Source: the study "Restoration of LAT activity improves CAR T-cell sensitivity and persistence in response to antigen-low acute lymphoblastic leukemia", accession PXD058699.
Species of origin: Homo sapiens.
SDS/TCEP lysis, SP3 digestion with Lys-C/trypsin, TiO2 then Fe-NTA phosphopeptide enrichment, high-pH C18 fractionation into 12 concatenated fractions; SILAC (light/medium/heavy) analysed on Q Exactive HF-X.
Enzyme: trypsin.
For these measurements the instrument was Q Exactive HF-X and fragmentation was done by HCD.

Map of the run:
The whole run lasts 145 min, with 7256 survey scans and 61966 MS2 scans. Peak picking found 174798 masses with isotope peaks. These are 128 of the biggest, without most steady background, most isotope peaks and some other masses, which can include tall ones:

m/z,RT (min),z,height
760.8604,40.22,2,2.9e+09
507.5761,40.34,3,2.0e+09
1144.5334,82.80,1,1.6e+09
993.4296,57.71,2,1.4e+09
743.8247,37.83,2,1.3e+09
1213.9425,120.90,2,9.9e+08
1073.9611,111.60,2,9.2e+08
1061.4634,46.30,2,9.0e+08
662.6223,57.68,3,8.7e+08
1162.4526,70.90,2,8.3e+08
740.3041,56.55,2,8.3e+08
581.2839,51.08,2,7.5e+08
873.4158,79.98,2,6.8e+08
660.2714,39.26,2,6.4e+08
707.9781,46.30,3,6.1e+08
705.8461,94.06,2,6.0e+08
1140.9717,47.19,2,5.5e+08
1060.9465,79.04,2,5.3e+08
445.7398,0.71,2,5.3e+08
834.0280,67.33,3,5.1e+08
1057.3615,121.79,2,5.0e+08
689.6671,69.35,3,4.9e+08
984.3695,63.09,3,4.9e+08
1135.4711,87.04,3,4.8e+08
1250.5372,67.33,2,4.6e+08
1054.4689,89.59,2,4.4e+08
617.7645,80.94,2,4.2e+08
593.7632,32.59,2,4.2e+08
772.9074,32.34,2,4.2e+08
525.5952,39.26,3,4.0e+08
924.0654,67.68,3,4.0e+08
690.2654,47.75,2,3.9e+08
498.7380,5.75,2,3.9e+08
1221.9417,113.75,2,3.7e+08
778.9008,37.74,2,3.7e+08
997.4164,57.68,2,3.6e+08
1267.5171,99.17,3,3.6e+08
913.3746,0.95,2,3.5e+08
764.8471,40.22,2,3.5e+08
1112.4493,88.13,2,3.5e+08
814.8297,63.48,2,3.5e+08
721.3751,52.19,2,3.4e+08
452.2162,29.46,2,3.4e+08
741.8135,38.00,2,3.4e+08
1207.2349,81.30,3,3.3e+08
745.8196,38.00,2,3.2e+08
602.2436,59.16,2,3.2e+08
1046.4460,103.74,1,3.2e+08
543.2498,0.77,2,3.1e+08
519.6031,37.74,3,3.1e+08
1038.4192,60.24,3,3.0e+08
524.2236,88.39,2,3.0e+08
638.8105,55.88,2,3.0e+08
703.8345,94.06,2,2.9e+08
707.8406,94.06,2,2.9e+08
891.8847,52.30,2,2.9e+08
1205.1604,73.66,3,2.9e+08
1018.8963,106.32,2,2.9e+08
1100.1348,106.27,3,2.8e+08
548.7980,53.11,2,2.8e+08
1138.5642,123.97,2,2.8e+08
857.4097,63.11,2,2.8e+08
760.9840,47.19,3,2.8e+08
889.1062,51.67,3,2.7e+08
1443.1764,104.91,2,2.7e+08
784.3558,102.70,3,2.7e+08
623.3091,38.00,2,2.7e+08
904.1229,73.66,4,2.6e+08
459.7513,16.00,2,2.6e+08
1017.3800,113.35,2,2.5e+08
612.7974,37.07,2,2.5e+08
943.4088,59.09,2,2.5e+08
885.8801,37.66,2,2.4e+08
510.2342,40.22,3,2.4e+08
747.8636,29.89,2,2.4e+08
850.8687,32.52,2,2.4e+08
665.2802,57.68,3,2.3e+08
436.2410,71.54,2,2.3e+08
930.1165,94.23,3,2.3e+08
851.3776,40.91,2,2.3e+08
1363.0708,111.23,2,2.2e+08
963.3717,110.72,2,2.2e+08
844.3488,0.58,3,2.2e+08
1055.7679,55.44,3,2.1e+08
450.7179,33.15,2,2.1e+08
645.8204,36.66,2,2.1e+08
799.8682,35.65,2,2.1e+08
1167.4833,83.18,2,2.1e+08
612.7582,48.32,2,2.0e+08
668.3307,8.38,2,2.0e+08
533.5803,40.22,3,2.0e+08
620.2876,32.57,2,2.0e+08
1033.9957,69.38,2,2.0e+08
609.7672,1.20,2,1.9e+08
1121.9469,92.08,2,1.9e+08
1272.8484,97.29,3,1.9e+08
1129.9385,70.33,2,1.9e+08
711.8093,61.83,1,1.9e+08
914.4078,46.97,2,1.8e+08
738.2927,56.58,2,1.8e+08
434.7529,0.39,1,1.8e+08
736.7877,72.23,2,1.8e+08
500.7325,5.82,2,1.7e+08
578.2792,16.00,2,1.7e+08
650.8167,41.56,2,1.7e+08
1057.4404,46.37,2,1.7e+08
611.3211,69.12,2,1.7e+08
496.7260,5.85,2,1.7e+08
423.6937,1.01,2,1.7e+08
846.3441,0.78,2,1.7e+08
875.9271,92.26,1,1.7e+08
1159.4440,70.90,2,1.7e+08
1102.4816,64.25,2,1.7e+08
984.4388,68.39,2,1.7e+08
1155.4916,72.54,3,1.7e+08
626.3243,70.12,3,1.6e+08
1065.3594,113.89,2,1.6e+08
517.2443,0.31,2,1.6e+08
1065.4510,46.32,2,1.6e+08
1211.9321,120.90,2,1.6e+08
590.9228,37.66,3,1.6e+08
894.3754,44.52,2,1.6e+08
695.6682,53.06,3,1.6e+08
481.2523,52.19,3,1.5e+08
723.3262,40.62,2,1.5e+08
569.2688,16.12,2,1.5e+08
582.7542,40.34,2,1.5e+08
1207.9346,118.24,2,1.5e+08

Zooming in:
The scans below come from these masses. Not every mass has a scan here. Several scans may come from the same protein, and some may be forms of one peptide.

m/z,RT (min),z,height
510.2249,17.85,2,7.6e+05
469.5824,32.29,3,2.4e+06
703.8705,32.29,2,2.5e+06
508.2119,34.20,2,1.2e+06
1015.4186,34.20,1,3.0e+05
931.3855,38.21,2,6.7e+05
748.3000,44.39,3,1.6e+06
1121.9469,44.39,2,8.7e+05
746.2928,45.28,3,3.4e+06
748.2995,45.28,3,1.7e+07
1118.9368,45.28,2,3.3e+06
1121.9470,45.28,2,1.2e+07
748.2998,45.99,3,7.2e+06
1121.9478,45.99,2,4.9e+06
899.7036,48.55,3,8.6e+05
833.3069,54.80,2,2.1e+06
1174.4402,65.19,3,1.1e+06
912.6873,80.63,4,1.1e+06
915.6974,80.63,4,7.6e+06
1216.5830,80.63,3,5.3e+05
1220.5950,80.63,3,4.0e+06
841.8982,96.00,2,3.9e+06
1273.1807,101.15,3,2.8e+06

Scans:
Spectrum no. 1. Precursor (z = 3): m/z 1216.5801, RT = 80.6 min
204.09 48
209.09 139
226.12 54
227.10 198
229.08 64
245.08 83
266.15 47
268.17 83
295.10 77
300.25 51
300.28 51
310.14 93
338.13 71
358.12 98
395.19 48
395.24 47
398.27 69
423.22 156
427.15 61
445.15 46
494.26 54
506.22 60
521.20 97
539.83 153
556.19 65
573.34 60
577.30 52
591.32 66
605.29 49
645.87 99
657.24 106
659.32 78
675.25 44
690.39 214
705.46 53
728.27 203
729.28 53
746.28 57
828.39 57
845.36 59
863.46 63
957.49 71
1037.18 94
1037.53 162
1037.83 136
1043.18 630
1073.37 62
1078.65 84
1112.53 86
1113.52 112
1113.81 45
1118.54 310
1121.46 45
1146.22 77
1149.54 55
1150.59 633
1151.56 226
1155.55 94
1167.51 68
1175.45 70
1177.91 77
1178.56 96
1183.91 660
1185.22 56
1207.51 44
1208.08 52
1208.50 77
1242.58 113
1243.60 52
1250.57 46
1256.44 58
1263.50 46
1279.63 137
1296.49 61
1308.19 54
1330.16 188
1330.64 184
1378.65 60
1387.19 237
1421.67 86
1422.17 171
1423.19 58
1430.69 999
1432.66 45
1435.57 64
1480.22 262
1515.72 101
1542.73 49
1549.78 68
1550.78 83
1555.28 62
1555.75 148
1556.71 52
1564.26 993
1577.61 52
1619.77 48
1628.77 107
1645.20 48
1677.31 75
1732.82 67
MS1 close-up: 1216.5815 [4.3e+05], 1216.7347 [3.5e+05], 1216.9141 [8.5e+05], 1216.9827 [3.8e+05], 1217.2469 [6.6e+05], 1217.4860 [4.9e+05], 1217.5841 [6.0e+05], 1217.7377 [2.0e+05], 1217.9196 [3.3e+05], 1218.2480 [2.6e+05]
Possible identities: {"IT[+79.9663]PEPAVSNTEEPSTTSTASNYPDVLTRPSLHR": "90%"}
Fragment matches:
ion	m/z
y26++	1430.69
y29++	1564.26
parent-H3PO4+++	1183.91
y21++	1150.59
y27++	1480.22
y25++	1387.19
b7-H3PO4	690.39
int. PE	227.10
y24++	1330.16
y26-NH3++	1422.17
b4-H3PO4	423.22
y9++	539.83
y29-NH3++	1555.75
int. PE-H2O	209.09
y23++	1279.63
y30++	1628.77
y28++	1515.72
y11++	645.87
b4	521.20
y26-H2O++	1421.67
y9	1078.65
int. PAV	268.17
b2	295.10
y31++	1677.31
y17++	957.49
b6-H3PO4	591.32
y15++	863.46
y29-H2O++	1555.28
y25-NH3++	1378.65
int. PEPAV	494.26
b31-H3PO4++	1619.77
b12-H3PO4	1250.57

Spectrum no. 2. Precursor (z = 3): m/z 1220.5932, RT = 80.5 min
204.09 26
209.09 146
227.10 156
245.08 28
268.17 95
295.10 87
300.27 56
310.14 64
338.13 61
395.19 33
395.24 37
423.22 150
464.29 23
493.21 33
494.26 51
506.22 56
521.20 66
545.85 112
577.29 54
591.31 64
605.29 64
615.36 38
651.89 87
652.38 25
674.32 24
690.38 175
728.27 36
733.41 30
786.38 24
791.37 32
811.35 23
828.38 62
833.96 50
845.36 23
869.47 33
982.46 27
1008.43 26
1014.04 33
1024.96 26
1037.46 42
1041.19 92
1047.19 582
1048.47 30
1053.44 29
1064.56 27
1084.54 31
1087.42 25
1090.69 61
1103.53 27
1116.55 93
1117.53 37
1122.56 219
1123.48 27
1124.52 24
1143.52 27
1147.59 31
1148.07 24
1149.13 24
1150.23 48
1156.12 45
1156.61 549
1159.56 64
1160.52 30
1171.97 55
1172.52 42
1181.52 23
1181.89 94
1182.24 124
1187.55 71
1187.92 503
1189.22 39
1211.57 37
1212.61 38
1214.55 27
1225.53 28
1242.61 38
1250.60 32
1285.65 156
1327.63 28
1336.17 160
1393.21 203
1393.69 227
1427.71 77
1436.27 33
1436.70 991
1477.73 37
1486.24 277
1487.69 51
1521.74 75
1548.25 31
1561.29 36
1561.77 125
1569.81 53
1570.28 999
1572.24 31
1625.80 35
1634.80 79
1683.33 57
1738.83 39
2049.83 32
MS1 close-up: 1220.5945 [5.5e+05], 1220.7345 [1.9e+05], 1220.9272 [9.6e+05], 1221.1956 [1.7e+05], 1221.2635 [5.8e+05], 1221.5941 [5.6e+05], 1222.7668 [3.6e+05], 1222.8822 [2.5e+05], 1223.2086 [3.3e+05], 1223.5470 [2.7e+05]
Compared with scan 1, this peptide measures about 12.04 Da heavier. Shared peaks include scan 1's b2 and b4. Shifted by that mass, divided by the ion's charge: scan 1's y9 to 1090.69, y9++ to 545.85, y11++ to 651.89, y15++ to 869.47, y21++ to 1156.61.
Possible identities: {"IT[+79.9663]PEPAVSNTEEPSTTSTASNYPDVLTR[+6.0201]PSLHR[+6.0201]": "99%"}
Fragment matches:
ion	m/z
y29++	1570.28
y26++	1436.70
y21++	1156.61
parent-H3PO4+++	1187.92
y27++	1486.24
y31+++	1122.56
y25++	1393.21
b7-H3PO4	690.38
y24++	1336.17
int. PE	227.10
y23++	1285.65
b4-H3PO4	423.22
int. PE-H2O	209.09
y29-NH3++	1561.77
y9++	545.85
int. PAV	268.17
y11++	651.89
b2	295.10
y30++	1634.80
y26-H2O++	1427.71
y28++	1521.74
b4	521.20
b6-H3PO4	591.31
y9	1090.69
y31++	1683.33
int. PEPAV	494.26
y14++	833.96
y5	615.36
y22-NH3++	1212.61
y27-NH3++	1477.73
y29-H2O++	1561.29
y30-H2O++	1625.80
y18++	1014.04
a4	493.21
y15++	869.47
b12-H3PO4	1250.60
y21-H2O++	1147.59
y12++	733.41
y24-NH3++	1327.63
y19++	1064.56

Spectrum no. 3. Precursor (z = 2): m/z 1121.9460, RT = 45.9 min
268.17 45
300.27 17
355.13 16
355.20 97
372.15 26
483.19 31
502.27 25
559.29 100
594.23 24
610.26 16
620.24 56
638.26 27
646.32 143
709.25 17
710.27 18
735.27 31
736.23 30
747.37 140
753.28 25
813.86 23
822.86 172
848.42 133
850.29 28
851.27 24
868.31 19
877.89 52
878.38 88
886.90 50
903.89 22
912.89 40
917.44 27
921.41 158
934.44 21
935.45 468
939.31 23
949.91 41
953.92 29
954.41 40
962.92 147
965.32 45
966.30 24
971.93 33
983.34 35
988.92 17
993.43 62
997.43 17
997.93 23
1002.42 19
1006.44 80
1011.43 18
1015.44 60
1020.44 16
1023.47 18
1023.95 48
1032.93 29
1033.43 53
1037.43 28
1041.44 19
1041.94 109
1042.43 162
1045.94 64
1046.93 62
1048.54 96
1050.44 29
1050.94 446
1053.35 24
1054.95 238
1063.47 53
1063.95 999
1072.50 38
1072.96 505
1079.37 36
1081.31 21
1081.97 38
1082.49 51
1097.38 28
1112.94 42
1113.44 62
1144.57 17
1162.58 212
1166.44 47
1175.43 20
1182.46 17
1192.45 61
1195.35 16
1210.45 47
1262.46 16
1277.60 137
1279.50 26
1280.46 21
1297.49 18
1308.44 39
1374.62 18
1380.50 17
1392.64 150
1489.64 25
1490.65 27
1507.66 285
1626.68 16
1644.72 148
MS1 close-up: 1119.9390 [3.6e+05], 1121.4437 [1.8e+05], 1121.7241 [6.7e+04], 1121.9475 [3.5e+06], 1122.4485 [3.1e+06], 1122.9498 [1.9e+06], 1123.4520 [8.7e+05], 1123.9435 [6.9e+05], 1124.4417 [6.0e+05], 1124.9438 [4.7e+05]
Possible identities: {"DSTS[+79.9663]QHDDDNISTTSGFSSR[+6.0201]": "90%", "DST[+79.9663]SQHDDDNISTTSGFSSR[+6.0201]": "5%"}
Too few site-determining ions to place the modification firmly.
Fragment matches (top candidate):
ion	m/z
parent-H3PO4++	1072.96
y9	935.45
y14	1507.66
y11	1162.58
y15++	822.86
y17-H3PO4++	921.41
y13	1392.64
y15	1644.72
y6	646.32
y7	747.37
y12	1277.60
y8	848.42
y5	559.29
y3	355.20
y10	1048.54
y16-NH3++	878.38
parent-NH3++	1113.44
y19-H3PO4++	1015.44
y16-H2O++	877.89
y16++	886.90
b11-H3PO4	1210.45
y2	268.17
parent-H2O++	1112.94
b11	1308.44
b9-H3PO4	983.34
y18-H3PO4++	971.93
b6	736.23
b10-H3PO4	1097.38
y14-NH3	1490.65
b6-H3PO4	638.26
y9-H2O	917.44
y14-H2O	1489.64
b7-H3PO4	753.28
y4	502.27
b7	851.27
y15-H2O++	813.86
b9	1081.31
b8-H3PO4	868.31
y13-H2O	1374.62
b12-H3PO4	1297.49
y11-H2O	1144.57
b10	1195.35

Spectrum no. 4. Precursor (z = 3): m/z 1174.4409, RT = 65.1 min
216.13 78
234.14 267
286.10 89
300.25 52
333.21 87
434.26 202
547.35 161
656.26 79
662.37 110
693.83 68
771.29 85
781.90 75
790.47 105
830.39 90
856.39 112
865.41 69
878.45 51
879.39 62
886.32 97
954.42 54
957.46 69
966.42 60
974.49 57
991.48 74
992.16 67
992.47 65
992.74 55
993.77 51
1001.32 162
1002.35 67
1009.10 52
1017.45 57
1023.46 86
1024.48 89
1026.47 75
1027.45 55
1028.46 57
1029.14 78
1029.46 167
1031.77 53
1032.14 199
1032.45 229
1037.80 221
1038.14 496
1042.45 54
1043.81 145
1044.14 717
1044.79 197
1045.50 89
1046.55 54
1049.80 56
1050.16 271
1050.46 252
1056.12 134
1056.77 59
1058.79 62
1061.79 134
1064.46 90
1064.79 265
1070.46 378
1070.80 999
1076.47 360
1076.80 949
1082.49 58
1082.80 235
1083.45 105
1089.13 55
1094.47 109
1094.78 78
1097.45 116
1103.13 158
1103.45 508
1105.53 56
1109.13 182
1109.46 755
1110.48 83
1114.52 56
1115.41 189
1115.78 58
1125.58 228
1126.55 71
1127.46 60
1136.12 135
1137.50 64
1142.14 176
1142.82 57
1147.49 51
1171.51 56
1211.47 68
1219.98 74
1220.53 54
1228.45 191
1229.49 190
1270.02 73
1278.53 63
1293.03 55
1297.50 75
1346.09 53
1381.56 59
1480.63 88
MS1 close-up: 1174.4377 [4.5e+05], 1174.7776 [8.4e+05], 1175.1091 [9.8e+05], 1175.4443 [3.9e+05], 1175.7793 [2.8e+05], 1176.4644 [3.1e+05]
Possible identities: {"DSTSQHDDDNIS[+79.9663]TTS[+79.9663]GFS[+79.9663]SRAS[+79.9663]DKDITVSK": "30%", "DSTSQHDDDNIS[+79.9663]T[+79.9663]TSGFS[+79.9663]S[+79.9663]RASDKDITVSK": "15%", "DSTSQHDDDNIST[+79.9663]TS[+79.9663]GFS[+79.9663]SRAS[+79.9663]DKDITVSK": "10%", "DSTSQHDDDNIS[+79.9663]T[+79.9663]TSGFS[+79.9663]SRAS[+79.9663]DKDITVSK": "10%", "other": "35%"}
Too few site-determining ions to place the modification firmly.
Fragment matches (top candidate):
ion	m/z
y2	234.14
y4	434.26
y5	547.35
y6	662.37
y7	790.47
b8	886.32
y15-H3PO4++	830.39
b3-H2O	286.10
y3	333.21
b7	771.29
b6	656.26
y2-H2O	216.13
b12-H3PO4	1297.50
y12++	693.83
y15++	879.39

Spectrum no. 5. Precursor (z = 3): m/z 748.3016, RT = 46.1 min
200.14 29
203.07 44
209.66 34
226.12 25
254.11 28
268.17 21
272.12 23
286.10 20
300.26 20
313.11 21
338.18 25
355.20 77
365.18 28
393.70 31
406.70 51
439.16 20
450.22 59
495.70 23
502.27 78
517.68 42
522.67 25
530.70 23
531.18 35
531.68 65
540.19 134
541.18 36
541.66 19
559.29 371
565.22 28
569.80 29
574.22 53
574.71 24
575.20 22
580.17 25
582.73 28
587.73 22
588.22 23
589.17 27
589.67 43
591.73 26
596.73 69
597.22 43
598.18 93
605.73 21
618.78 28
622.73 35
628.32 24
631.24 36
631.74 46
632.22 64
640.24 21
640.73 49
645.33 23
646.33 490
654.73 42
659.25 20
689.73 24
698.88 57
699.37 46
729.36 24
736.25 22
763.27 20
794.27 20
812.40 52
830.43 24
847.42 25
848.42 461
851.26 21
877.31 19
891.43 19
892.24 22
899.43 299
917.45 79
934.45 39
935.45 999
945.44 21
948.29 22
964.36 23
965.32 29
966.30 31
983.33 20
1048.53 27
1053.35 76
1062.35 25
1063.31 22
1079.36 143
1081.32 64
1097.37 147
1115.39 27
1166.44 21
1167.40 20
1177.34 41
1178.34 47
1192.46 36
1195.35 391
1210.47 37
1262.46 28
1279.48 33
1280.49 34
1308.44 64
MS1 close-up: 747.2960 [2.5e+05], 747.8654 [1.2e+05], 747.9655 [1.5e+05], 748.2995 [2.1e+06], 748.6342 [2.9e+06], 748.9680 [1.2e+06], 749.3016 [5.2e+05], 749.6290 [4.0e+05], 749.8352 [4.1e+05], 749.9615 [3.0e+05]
Same neutral mass as scan 3, in a different charge state and at about the same time. Shared peaks include scan 3's y2, y3, y4, y5, y6, y8, y9 and y10.
Possible identities: {"DSTS[+79.9663]QHDDDNISTTSGFSSR[+6.0201]": "65%", "DST[+79.9663]SQHDDDNISTTSGFSSR[+6.0201]": "30%"}
Too few site-determining ions to place the modification firmly.
Fragment matches (top candidate):
ion	m/z
y9	935.45
y6	646.33
y8	848.42
b10	1195.35
y5	559.29
b10-H3PO4	1097.37
b10++	598.18
y9-H2O	917.45
y4	502.27
y3	355.20
b11	1308.44
b9	1081.32
b10-NH3	1178.34
b2	203.07
b10-NH3++	589.67
b11++	654.73
b10-H2O	1177.34
b11-H3PO4	1210.47
y7-H2O++	365.18
y10	1048.53
b10-H2O++	589.17
y3-NH3	338.18
y7-H2O	729.36
y6-H2O	628.32
b9-H2O	1063.31
b11-H3PO4++	605.73
y2	268.17
b7	851.26
b3-H2O	286.10
b9-H3PO4	983.33

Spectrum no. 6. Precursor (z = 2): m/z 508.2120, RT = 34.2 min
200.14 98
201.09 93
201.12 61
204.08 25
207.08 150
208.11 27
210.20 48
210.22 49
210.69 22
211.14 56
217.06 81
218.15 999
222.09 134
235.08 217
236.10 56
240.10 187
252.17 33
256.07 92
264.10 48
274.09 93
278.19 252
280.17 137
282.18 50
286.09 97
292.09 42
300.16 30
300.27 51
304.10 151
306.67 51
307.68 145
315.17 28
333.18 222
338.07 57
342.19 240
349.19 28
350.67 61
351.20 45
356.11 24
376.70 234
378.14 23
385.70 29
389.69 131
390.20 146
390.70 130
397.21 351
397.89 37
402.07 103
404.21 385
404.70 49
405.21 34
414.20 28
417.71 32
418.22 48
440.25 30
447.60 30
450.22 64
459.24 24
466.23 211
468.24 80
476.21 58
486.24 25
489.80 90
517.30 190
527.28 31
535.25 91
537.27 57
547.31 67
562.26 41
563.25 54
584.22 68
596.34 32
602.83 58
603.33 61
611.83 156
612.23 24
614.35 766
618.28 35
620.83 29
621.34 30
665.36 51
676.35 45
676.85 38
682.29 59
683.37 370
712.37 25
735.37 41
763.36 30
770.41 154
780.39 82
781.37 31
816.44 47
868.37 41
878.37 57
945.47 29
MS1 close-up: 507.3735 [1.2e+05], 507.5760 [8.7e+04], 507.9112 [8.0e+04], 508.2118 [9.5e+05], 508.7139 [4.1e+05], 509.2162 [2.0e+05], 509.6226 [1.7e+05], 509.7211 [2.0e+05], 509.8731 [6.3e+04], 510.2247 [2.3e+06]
Possible identities: {"M[+15.9949]SS[+79.9663]PLADAK": "99%"}
Fragment matches:
ion	m/z
y2	218.15
y6	614.35
y4	404.21
y7-H3PO4	683.37
int. PLAD	397.21
y7-H3PO4++	342.19
y3	333.18
b2	235.08
y5	517.30
b3-H3PO4	304.10
a2	207.08
y6++	307.68
b3	402.07
y2-H2O	200.14
b2-H2O	217.06
y2-NH3	201.12
parent-CH4SO++	476.21
b3-CH4SO	338.07
int. PL	211.14
int. PLA	282.18
y6-H2O	596.34
int. LAD	300.16
y8-H3PO4++	385.70
y3-H2O	315.17
int. S[+79.9663]PL	378.14

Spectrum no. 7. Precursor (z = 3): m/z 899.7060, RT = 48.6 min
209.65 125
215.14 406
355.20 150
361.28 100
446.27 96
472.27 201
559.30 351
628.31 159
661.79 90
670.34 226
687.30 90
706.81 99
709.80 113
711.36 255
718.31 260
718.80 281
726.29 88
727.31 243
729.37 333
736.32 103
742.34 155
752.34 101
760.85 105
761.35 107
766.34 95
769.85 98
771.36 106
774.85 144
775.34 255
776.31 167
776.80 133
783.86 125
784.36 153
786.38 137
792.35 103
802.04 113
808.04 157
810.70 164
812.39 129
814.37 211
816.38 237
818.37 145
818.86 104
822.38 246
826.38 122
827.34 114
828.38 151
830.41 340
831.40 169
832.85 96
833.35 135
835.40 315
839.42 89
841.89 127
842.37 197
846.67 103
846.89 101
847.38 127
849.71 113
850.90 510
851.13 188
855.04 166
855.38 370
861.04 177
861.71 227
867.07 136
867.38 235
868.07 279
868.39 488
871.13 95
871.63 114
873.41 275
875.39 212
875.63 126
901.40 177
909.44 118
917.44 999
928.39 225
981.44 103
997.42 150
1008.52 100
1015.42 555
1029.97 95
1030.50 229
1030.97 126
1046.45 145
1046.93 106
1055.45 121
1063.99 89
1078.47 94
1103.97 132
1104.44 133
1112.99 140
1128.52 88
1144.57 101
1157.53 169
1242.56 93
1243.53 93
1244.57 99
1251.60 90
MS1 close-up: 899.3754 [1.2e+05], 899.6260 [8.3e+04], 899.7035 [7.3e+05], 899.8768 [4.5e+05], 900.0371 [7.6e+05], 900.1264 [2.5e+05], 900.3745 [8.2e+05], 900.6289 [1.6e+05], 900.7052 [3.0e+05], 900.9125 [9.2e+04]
Possible identities: {"EIK[+4.0251]DSTS[+79.9663]QHDDDNISTTS[+79.9663]GFSSR[+6.0201]": "35%", "EIK[+4.0251]DS[+79.9663]TSQHDDDNISTTS[+79.9663]GFSSR[+6.0201]": "35%", "EIK[+4.0251]DST[+79.9663]SQHDDDNISTTS[+79.9663]GFSSR[+6.0201]": "15%", "other": "15%"}
Too few site-determining ions to place the modification firmly.
Fragment matches (top candidate):
ion	m/z
y9-H3PO4	917.44
y9	1015.42
a2	215.14
y5	559.30
y8-H3PO4	830.41
y7-H3PO4	729.37
y8	928.39
b4-H2O	472.27
y6-H3PO4	628.31
y3	355.20
b14-H2O++ isotope	833.35
y7	827.34
b13-H3PO4++	736.32
y11-H3PO4	1144.57
b14-H2O++	832.85
y11	1242.56
y6	726.29

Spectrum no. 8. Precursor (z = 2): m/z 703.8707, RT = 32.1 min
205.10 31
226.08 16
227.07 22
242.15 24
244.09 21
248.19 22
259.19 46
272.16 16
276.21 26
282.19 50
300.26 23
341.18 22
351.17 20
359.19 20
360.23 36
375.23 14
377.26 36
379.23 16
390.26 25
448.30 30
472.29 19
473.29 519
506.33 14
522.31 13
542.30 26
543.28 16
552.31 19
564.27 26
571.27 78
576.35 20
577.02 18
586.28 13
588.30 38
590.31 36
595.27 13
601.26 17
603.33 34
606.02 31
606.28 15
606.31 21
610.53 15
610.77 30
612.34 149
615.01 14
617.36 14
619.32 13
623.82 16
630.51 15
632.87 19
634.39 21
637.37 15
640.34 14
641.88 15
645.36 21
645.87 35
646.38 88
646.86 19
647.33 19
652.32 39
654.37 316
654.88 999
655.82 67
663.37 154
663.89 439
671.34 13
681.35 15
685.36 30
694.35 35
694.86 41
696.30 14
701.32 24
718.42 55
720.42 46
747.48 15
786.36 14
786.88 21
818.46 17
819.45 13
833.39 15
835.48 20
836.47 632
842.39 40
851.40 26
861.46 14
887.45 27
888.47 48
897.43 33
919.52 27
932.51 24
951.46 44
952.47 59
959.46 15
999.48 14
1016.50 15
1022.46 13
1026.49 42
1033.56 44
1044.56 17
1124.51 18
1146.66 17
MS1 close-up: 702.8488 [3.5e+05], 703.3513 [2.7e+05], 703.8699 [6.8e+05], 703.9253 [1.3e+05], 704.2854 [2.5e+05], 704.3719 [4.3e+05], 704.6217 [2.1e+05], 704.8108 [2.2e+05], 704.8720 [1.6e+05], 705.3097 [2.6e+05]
Possible identities: {"LR[+6.0201]NT[+79.9663]PYQAPVR[+6.0201]": "99%"}
Fragment matches:
ion	m/z
parent-H3PO4++	654.88
y7	836.47
b4-H3PO4	473.29
b4	571.27
b2-NH3	259.19
parent-H2O++	694.86
y3	377.26
y3-NH3	360.23
y4	448.30
y8-H3PO4	919.52
b9++	564.27
b2	276.21
b3	390.26
b8-H3PO4	932.51
y5	576.35
y10++	647.33
a4	543.28
y7-NH3	819.45

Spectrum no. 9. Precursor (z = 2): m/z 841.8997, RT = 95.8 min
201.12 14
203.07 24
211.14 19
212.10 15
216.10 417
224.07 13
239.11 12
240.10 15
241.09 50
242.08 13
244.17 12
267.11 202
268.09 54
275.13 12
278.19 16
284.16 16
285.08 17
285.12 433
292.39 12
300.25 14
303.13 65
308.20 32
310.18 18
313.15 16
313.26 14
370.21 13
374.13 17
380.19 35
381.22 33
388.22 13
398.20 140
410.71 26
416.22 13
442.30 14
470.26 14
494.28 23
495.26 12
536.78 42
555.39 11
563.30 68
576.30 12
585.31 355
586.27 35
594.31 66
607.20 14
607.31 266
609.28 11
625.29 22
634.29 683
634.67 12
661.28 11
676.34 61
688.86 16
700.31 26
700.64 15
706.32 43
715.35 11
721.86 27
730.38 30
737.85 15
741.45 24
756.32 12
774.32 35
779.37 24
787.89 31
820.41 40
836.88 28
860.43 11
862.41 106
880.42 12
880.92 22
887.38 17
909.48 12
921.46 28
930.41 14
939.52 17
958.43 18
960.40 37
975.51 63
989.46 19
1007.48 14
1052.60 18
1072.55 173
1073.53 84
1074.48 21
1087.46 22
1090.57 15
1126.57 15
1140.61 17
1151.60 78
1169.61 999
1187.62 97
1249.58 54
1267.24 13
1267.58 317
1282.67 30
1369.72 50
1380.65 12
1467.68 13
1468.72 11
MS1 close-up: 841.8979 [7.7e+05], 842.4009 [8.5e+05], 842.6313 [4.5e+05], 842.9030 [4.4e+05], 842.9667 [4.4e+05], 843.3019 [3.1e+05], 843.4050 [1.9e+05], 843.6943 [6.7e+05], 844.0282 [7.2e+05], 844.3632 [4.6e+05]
Possible identities: {"NTSLPPLWS[+79.9663]PEAER[+6.0201]": "99%"}
Fragment matches:
ion	m/z
y10-H3PO4	1169.61
y10++	634.29
b3-H2O	285.12
b2	216.10
y10-H3PO4++	585.31
y10	1267.58
y5	607.31
y9-H3PO4	1072.55
b4-H2O	398.20
y7-H3PO4	862.41
b3	303.13
y8-H3PO4	975.51
y6-H3PO4	676.34
y10-H2O	1249.58
y12-H3PO4	1369.72
y9-H3PO4++	536.78
y7	960.40
y6	774.32
y3	381.22
int. LPP	308.20
y11-H3PO4	1282.67
int. PPLW	494.28
y10-H2O++	625.29
int. LP	211.14
y2	310.18
int. SL	201.12
b4	416.22
a4	388.22
y12	1467.68
b5-H2O	495.26
y11	1380.65
a3	275.13
b8	909.48

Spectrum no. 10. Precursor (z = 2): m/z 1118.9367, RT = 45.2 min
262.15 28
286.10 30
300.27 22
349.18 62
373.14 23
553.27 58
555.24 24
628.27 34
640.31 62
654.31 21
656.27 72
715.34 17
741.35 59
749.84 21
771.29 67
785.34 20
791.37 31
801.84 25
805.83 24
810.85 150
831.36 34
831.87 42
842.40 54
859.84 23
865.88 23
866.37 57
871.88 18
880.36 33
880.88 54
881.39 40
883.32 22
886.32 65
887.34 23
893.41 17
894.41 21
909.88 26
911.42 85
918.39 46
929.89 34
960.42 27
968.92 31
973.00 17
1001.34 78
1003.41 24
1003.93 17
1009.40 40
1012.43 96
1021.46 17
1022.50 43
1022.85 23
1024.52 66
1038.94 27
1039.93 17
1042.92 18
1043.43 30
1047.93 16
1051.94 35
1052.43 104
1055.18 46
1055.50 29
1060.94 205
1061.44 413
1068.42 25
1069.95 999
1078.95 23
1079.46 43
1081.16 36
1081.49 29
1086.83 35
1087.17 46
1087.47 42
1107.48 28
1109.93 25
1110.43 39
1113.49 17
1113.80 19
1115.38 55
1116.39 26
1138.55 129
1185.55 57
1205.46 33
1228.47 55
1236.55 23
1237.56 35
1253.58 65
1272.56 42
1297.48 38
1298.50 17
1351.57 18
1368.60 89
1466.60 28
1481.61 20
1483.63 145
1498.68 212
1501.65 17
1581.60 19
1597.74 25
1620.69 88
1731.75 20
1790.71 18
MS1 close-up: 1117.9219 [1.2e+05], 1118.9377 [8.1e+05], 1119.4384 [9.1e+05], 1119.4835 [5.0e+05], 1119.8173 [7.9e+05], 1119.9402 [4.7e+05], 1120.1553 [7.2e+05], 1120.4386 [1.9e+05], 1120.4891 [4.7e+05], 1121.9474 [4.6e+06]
Against scan 3, the neutral mass is about 6.02 Da lighter. Moved by the same mass: scan 3's y2 to 262.15, y3 to 349.18, y5 to 553.27, y6 to 640.31, y7 to 741.35.
Possible identities: {"DSTSQHDDDNIS[+79.9663]TTSGFSSR": "98%"}
Fragment matches:
ion	m/z
parent-H3PO4++	1069.95
y19++	1061.44
y15-H3PO4++	810.85
y14-H3PO4	1483.63
y11-H3PO4	1138.55
y19-H2O++	1052.43
y19-H3PO4++	1012.43
y13-H3PO4	1368.60
y15-H3PO4	1620.69
y9-H3PO4	911.42
b9	1001.34
b6	656.27
b7	771.29
y10-H3PO4	1024.52
y12-H3PO4	1253.58
b8	886.32
y6	640.31
y3	349.18
y7	741.35
y5	553.27
b10	1115.38
b11	1228.47
y8	842.40
y17-H3PO4++	918.39
y9	1009.40
parent-NH3++	1110.43
b12-H3PO4	1297.48
y18-H3PO4++	968.92
b3-H2O	286.10
y13	1466.60
y2	262.15
parent-H2O++	1109.93
b4-H2O	373.14
y11	1236.55
y15++	859.84
y14	1581.60
y12	1351.57
b17-H3PO4	1790.71

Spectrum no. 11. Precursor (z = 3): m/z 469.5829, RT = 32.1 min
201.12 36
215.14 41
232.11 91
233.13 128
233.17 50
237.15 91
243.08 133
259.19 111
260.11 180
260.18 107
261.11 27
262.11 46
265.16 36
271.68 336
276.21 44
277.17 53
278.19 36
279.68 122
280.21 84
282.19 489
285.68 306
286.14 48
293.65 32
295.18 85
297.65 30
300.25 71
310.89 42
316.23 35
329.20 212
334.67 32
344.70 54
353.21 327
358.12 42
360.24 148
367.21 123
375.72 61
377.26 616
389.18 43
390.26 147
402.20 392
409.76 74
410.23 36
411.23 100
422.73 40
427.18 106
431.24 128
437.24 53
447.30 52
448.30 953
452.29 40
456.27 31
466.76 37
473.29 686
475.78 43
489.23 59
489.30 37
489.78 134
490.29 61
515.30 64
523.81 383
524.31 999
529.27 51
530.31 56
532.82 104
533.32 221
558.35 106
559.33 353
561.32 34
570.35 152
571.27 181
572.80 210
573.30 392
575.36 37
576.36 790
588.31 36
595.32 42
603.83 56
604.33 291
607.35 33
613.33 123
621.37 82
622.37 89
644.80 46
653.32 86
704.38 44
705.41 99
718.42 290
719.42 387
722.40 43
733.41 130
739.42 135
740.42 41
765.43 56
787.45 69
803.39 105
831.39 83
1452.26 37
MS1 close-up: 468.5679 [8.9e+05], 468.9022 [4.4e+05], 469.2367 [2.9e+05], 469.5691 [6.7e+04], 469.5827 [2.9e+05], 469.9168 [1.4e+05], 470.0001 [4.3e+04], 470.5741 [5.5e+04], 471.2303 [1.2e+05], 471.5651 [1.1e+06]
Same neutral mass as scan 8, at another charge and at about the same time. Shared peaks include scan 8's b2, b3, b4, y3, y4 and y5.
Possible identities: {"LR[+6.0201]NT[+79.9663]PYQAPVR[+6.0201]": "99%"}
Fragment matches:
ion	m/z
y4	448.30
y5	576.36
b4-H3PO4	473.29
y3	377.26
y5-NH3	559.33
b5-H3PO4++	285.68
b4	571.27
b5-H3PO4	570.35
y3-NH3	360.24
b3	390.26
y6	739.42
b6-H3PO4	733.41
b7-H3PO4++	431.24
b6-H3PO4++	367.21
b2-NH3	259.19
a6	803.39
b4-H3PO4++	237.15
y2	280.21
b6	831.39
b4++	286.14
b2	276.21
y6-NH3	722.40
b8-H3PO4++	466.76
b5++	334.67

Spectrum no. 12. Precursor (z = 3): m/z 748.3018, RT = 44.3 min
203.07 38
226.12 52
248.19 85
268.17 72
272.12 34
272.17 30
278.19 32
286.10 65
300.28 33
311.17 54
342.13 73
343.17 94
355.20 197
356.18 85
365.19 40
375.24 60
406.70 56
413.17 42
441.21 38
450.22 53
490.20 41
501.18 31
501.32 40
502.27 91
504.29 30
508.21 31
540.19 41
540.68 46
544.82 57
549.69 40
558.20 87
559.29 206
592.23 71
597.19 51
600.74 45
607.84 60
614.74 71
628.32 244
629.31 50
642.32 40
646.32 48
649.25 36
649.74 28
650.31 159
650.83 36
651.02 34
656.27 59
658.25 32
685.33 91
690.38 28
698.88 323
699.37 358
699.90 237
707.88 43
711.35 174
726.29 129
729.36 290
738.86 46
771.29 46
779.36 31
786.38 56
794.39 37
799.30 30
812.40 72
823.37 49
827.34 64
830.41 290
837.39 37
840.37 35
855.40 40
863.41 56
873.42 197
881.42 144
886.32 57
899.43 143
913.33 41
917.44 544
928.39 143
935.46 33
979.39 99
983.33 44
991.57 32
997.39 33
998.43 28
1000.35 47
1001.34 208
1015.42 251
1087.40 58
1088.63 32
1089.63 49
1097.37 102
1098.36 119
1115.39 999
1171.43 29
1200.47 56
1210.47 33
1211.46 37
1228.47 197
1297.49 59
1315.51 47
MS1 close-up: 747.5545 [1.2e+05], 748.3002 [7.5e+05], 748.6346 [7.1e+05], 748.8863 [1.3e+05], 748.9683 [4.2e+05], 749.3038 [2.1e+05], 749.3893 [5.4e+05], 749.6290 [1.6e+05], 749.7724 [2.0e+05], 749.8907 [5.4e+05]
Same neutral mass as scan 3, in a different charge state, but 2 min earlier. A modification may sit on another residue here, which would move the fragments between the two sites. Recurring here: scan 3's y2, y3, y4 and y5.
Possible identities: {"DSTSQHDDDNISTTS[+79.9663]GFSSR[+6.0201]": "98%"}
Fragment matches:
ion	m/z
b10	1115.39
y9-H3PO4	917.44
y7-H3PO4	729.36
y8-H3PO4	830.41
y9	1015.42
y6-H3PO4	628.32
b9	1001.34
y5	559.29
y3	355.20
b11	1228.47
y8	928.39
y6	726.29
b10-NH3	1098.36
b10-H2O	1097.37
y4	502.27
b10++	558.20
y2	268.17
b11++	614.74
b3-H2O	286.10
y7	827.34
b6	656.27
b12-H2O	1297.49
a10	1087.40
b8	886.32
b12	1315.51
b7	771.29
b9-H2O	983.33
y7-H3PO4++	365.19
b10-NH3++	549.69
b2	203.07
b11-NH3	1211.46
b12-H2O++	649.25
y9-H2O	997.39
b11-H2O	1210.47
b12++	658.25
b9++	501.18
y9++	508.21
b12-NH3++	649.74

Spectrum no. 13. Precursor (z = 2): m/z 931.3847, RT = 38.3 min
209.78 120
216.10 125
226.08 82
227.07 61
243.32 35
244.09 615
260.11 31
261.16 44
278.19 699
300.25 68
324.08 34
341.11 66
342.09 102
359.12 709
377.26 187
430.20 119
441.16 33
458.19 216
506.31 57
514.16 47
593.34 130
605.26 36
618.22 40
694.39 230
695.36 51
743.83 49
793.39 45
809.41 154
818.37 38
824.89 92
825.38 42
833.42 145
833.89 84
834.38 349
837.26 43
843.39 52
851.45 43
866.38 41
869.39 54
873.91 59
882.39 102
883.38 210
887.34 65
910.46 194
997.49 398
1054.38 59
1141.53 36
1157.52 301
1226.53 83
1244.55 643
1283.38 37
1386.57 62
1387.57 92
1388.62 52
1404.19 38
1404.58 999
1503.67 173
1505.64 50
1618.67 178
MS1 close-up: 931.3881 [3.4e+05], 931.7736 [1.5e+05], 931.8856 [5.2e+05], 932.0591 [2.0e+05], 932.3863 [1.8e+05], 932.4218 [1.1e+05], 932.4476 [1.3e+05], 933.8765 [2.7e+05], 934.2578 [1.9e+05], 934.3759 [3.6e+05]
Possible identities: {"NEDVC[+57.0215]SC[+57.0215]STDTSEVPR[+6.0201]": "99%"}
Fragment matches:
ion	m/z
y12	1404.58
b3	359.12
y2	278.19
y11	1244.55
b2	244.09
y9	997.49
y10	1157.52
y6	694.39
b4	458.19
y8	910.46
y3	377.26
y14	1618.67
y7	809.41
y5	593.34
a2	216.10
a4	430.20
b3-NH3	342.09
y12-H2O isotope	1387.57
y11-H2O	1226.53
b2-H2O	226.08
b3-H2O	341.11
y12-H2O	1386.57
b2-NH3	227.07
y4	506.31
y2-NH3	261.16
b5	618.22
b4-NH3	441.16
int. VC[+57.0215]	260.11

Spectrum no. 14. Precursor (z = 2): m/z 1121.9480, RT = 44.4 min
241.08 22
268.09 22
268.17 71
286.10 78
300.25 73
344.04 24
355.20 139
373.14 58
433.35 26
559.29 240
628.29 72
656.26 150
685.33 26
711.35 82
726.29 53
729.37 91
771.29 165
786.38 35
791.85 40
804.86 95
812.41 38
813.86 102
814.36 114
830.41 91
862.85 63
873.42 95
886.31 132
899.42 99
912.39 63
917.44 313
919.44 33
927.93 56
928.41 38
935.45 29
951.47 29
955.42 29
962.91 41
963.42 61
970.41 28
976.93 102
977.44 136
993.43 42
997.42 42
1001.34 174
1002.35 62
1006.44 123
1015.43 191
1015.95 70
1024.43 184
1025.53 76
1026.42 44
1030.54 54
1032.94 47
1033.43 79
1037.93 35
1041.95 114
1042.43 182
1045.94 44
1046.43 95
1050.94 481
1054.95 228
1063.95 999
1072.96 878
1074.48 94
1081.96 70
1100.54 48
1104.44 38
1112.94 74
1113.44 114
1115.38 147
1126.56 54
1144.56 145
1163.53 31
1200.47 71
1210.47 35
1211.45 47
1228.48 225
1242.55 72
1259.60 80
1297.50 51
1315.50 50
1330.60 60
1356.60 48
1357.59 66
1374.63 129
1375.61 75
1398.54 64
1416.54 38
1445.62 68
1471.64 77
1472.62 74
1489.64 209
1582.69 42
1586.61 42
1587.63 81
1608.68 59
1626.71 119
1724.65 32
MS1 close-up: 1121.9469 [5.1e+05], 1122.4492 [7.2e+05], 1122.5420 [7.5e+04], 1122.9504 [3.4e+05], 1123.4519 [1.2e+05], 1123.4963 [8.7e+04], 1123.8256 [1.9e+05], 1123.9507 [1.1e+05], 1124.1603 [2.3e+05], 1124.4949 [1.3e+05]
Same neutral mass as scan 12, at another charge and at about the same time. Shared peaks include that scan's b10, b11, b12, y2, y3, y5, y6 and y9.
Possible identities: {"DSTSQHDDDNISTTS[+79.9663]GFSSR[+6.0201]": "95%"}
Fragment matches:
ion	m/z
parent-H3PO4++	1072.96
y9-H3PO4	917.44
y5	559.29
b11	1228.48
y14-H3PO4	1489.64
y9	1015.43
b9	1001.34
b7	771.29
b6	656.26
b10	1115.38
y11-H3PO4	1144.56
y3	355.20
b8	886.31
y13-H3PO4	1374.63
y15-H3PO4	1626.71
y15-H3PO4++ isotope	814.36
parent-NH3++	1113.44
y15-H3PO4++	813.86
y7-H3PO4	729.37
y8-H3PO4	830.41
y14	1587.63
y12-H3PO4	1259.60
b3-H2O	286.10
y13	1472.62
parent-H2O++	1112.94
y11	1242.55
a11	1200.47
y2	268.17
y12	1357.59
b13-H2O	1398.54
y15++	862.85
b4-H2O	373.14
y10-H3PO4	1030.54
y6	726.29
b12-H2O	1297.50
b12	1315.50
b11-NH3	1211.45
b15-H3PO4	1586.61
y9-H2O	997.42
b13	1416.54
b11-H2O	1210.47
y15	1724.65
y17++	970.41

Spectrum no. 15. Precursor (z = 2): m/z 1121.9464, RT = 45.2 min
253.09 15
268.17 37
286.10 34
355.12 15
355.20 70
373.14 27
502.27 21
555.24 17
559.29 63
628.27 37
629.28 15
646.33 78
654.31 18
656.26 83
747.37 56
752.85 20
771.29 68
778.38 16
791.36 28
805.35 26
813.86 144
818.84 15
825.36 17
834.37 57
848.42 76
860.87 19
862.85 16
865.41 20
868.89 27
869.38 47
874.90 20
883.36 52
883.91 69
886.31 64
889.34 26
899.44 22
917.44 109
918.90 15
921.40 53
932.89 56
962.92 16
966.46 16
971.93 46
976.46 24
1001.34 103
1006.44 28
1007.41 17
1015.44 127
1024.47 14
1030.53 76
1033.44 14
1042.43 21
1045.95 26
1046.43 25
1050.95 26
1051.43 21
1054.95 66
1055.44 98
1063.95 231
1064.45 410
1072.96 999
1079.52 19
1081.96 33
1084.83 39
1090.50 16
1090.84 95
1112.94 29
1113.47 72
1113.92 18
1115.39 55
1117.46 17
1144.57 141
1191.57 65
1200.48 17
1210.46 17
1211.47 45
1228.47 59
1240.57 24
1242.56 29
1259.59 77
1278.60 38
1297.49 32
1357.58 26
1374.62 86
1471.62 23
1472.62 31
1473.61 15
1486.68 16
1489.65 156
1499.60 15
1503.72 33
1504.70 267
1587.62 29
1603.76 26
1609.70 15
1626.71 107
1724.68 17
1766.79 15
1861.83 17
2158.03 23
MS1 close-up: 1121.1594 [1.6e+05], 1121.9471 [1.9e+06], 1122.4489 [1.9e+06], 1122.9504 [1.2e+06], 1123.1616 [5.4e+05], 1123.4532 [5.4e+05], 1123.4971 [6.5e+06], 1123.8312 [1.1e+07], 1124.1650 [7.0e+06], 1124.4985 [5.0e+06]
Same precursor as scan 3. A modification may sit on another residue here, which would move the fragments between the two sites. Recurring here: scan 3's y2, y3, y4, y5, y6, y7 and y8.
Possible identities: {"DSTSQHDDDNIS[+79.9663]TTSGFSSR[+6.0201]": "98%"}
Fragment matches:
ion	m/z
parent-H3PO4++	1072.96
y14-H3PO4	1489.65
y15-H3PO4++	813.86
y11-H3PO4	1144.57
y9-H3PO4	917.44
y15-H3PO4	1626.71
b9	1001.34
y19-H2O++	1055.44
y13-H3PO4	1374.62
b6	656.26
y6	646.33
y12-H3PO4	1259.59
y8	848.42
y10-H3PO4	1030.53
y3	355.20
b7	771.29
b8	886.31
y5	559.29
b11	1228.47
y7	747.37
b10	1115.39
y17-H3PO4++	921.40
y18-H3PO4++	971.93
a6	628.27
y2	268.17
b3-H2O	286.10
b12-H3PO4	1297.49
parent-H2O++	1112.94
y14	1587.62
y11	1242.56
b4-H2O	373.14
y12	1357.58
y4	502.27
b11-H2O	1210.46
a11	1200.48
y15	1724.68
y15++	862.85
b14-H3PO4	1499.60
int. HD	253.09

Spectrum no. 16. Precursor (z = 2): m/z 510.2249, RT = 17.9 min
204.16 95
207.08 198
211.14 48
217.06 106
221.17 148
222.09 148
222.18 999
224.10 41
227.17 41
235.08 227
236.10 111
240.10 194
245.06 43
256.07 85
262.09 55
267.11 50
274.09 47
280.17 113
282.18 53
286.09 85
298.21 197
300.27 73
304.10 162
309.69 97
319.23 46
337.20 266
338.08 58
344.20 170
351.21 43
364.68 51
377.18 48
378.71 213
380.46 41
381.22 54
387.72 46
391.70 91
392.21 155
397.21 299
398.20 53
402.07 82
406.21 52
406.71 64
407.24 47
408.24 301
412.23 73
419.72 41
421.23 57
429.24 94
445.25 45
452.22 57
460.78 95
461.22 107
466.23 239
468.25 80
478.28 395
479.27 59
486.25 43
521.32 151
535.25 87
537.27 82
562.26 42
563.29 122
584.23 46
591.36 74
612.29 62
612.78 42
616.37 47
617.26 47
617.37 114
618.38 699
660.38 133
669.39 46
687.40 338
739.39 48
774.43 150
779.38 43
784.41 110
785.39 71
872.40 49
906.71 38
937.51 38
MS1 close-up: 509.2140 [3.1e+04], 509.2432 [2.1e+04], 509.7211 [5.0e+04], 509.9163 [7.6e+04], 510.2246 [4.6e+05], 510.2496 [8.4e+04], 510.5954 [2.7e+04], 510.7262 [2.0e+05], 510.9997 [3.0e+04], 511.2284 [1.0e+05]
Compared with scan 6, the neutral mass is about 4.03 Da heavier. Shared peaks include that scan's b2 and b3. Shifted by that mass: that scan's y2 to 222.18, y3 to 337.20, y4 to 408.24, y5 to 521.32, y6 to 618.38.
Possible identities: {"M[+15.9949]SS[+79.9663]PLADAK[+4.0251]": "99%"}
Fragment matches:
ion	m/z
y2	222.18
y6	618.38
y7-H3PO4	687.40
y4	408.24
int. PLAD	397.21
y3	337.20
b2	235.08
a2	207.08
y7-H3PO4++	344.20
b3-H3PO4	304.10
y5	521.32
y8-H3PO4	774.43
b2-H2O	217.06
y6++	309.69
y2-H2O	204.16
b3	402.07
int. PLADA	468.25
b3-CH4SO	338.08
int. PLA	282.18
y8	872.40
int. PL	211.14
y8-H3PO4++	387.72

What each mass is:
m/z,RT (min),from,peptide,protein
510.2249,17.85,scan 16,M[+15.9949]SS[+79.9663]PLADAK[+4.0251],NUP153
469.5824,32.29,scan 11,LR[+6.0201]NT[+79.9663]PYQAPVR[+6.0201],NUP153
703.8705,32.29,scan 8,LR[+6.0201]NT[+79.9663]PYQAPVR[+6.0201],NUP153
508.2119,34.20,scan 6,M[+15.9949]SS[+79.9663]PLADAK,NUP153
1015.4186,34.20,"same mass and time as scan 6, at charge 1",M[+15.9949]SS[+79.9663]PLADAK,NUP153
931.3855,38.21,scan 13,NEDVC[+57.0215]SC[+57.0215]STDTSEVPR[+6.0201],NUP153
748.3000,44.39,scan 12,DSTSQHDDDNISTTS[+79.9663]GFSSR[+6.0201],NUP153
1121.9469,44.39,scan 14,DSTSQHDDDNISTTS[+79.9663]GFSSR[+6.0201],NUP153
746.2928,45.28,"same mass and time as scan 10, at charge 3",DSTSQHDDDNIS[+79.9663]TTSGFSSR,NUP153
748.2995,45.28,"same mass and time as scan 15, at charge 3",DSTSQHDDDNIS[+79.9663]TTSGFSSR[+6.0201],NUP153
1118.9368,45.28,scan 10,DSTSQHDDDNIS[+79.9663]TTSGFSSR,NUP153
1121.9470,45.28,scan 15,DSTSQHDDDNIS[+79.9663]TTSGFSSR[+6.0201],NUP153
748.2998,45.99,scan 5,DSTS[+79.9663]QHDDDNISTTSGFSSR[+6.0201] (site uncertain),NUP153
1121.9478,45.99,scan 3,DSTS[+79.9663]QHDDDNISTTSGFSSR[+6.0201] (site uncertain),NUP153
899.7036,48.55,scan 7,EIK[+4.0251]DSTS[+79.9663]QHDDDNISTTS[+79.9663]GFSSR[+6.0201] (site uncertain),NUP153
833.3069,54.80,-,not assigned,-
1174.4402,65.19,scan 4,DSTSQHDDDNIS[+79.9663]TTS[+79.9663]GFS[+79.9663]SRAS[+79.9663]DKDITVSK (only a guess),"NUP153, if the peptide is right"
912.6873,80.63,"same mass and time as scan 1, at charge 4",IT[+79.9663]PEPAVSNTEEPSTTSTASNYPDVLTRPSLHR,NUP153
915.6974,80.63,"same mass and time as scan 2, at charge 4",IT[+79.9663]PEPAVSNTEEPSTTSTASNYPDVLTR[+6.0201]PSLHR[+6.0201],NUP153
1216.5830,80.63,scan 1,IT[+79.9663]PEPAVSNTEEPSTTSTASNYPDVLTRPSLHR,NUP153
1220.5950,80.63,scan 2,IT[+79.9663]PEPAVSNTEEPSTTSTASNYPDVLTR[+6.0201]PSLHR[+6.0201],NUP153
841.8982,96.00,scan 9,NTSLPPLWS[+79.9663]PEAER[+6.0201],NUP153
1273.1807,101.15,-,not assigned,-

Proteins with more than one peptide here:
- Scans 1, 2, 3, 5, 6, 7, 8, 9, 10, 11, 12, 13, 14, 15 and 16: 7 peptides of Nuclear pore complex protein Nup153 (NUP153, P49790). These scans cover residues 62-77, 101-133, 168-190, 201-214, 278-288 and 318-326 of its 1475 residues. Scan 4 may belong here too.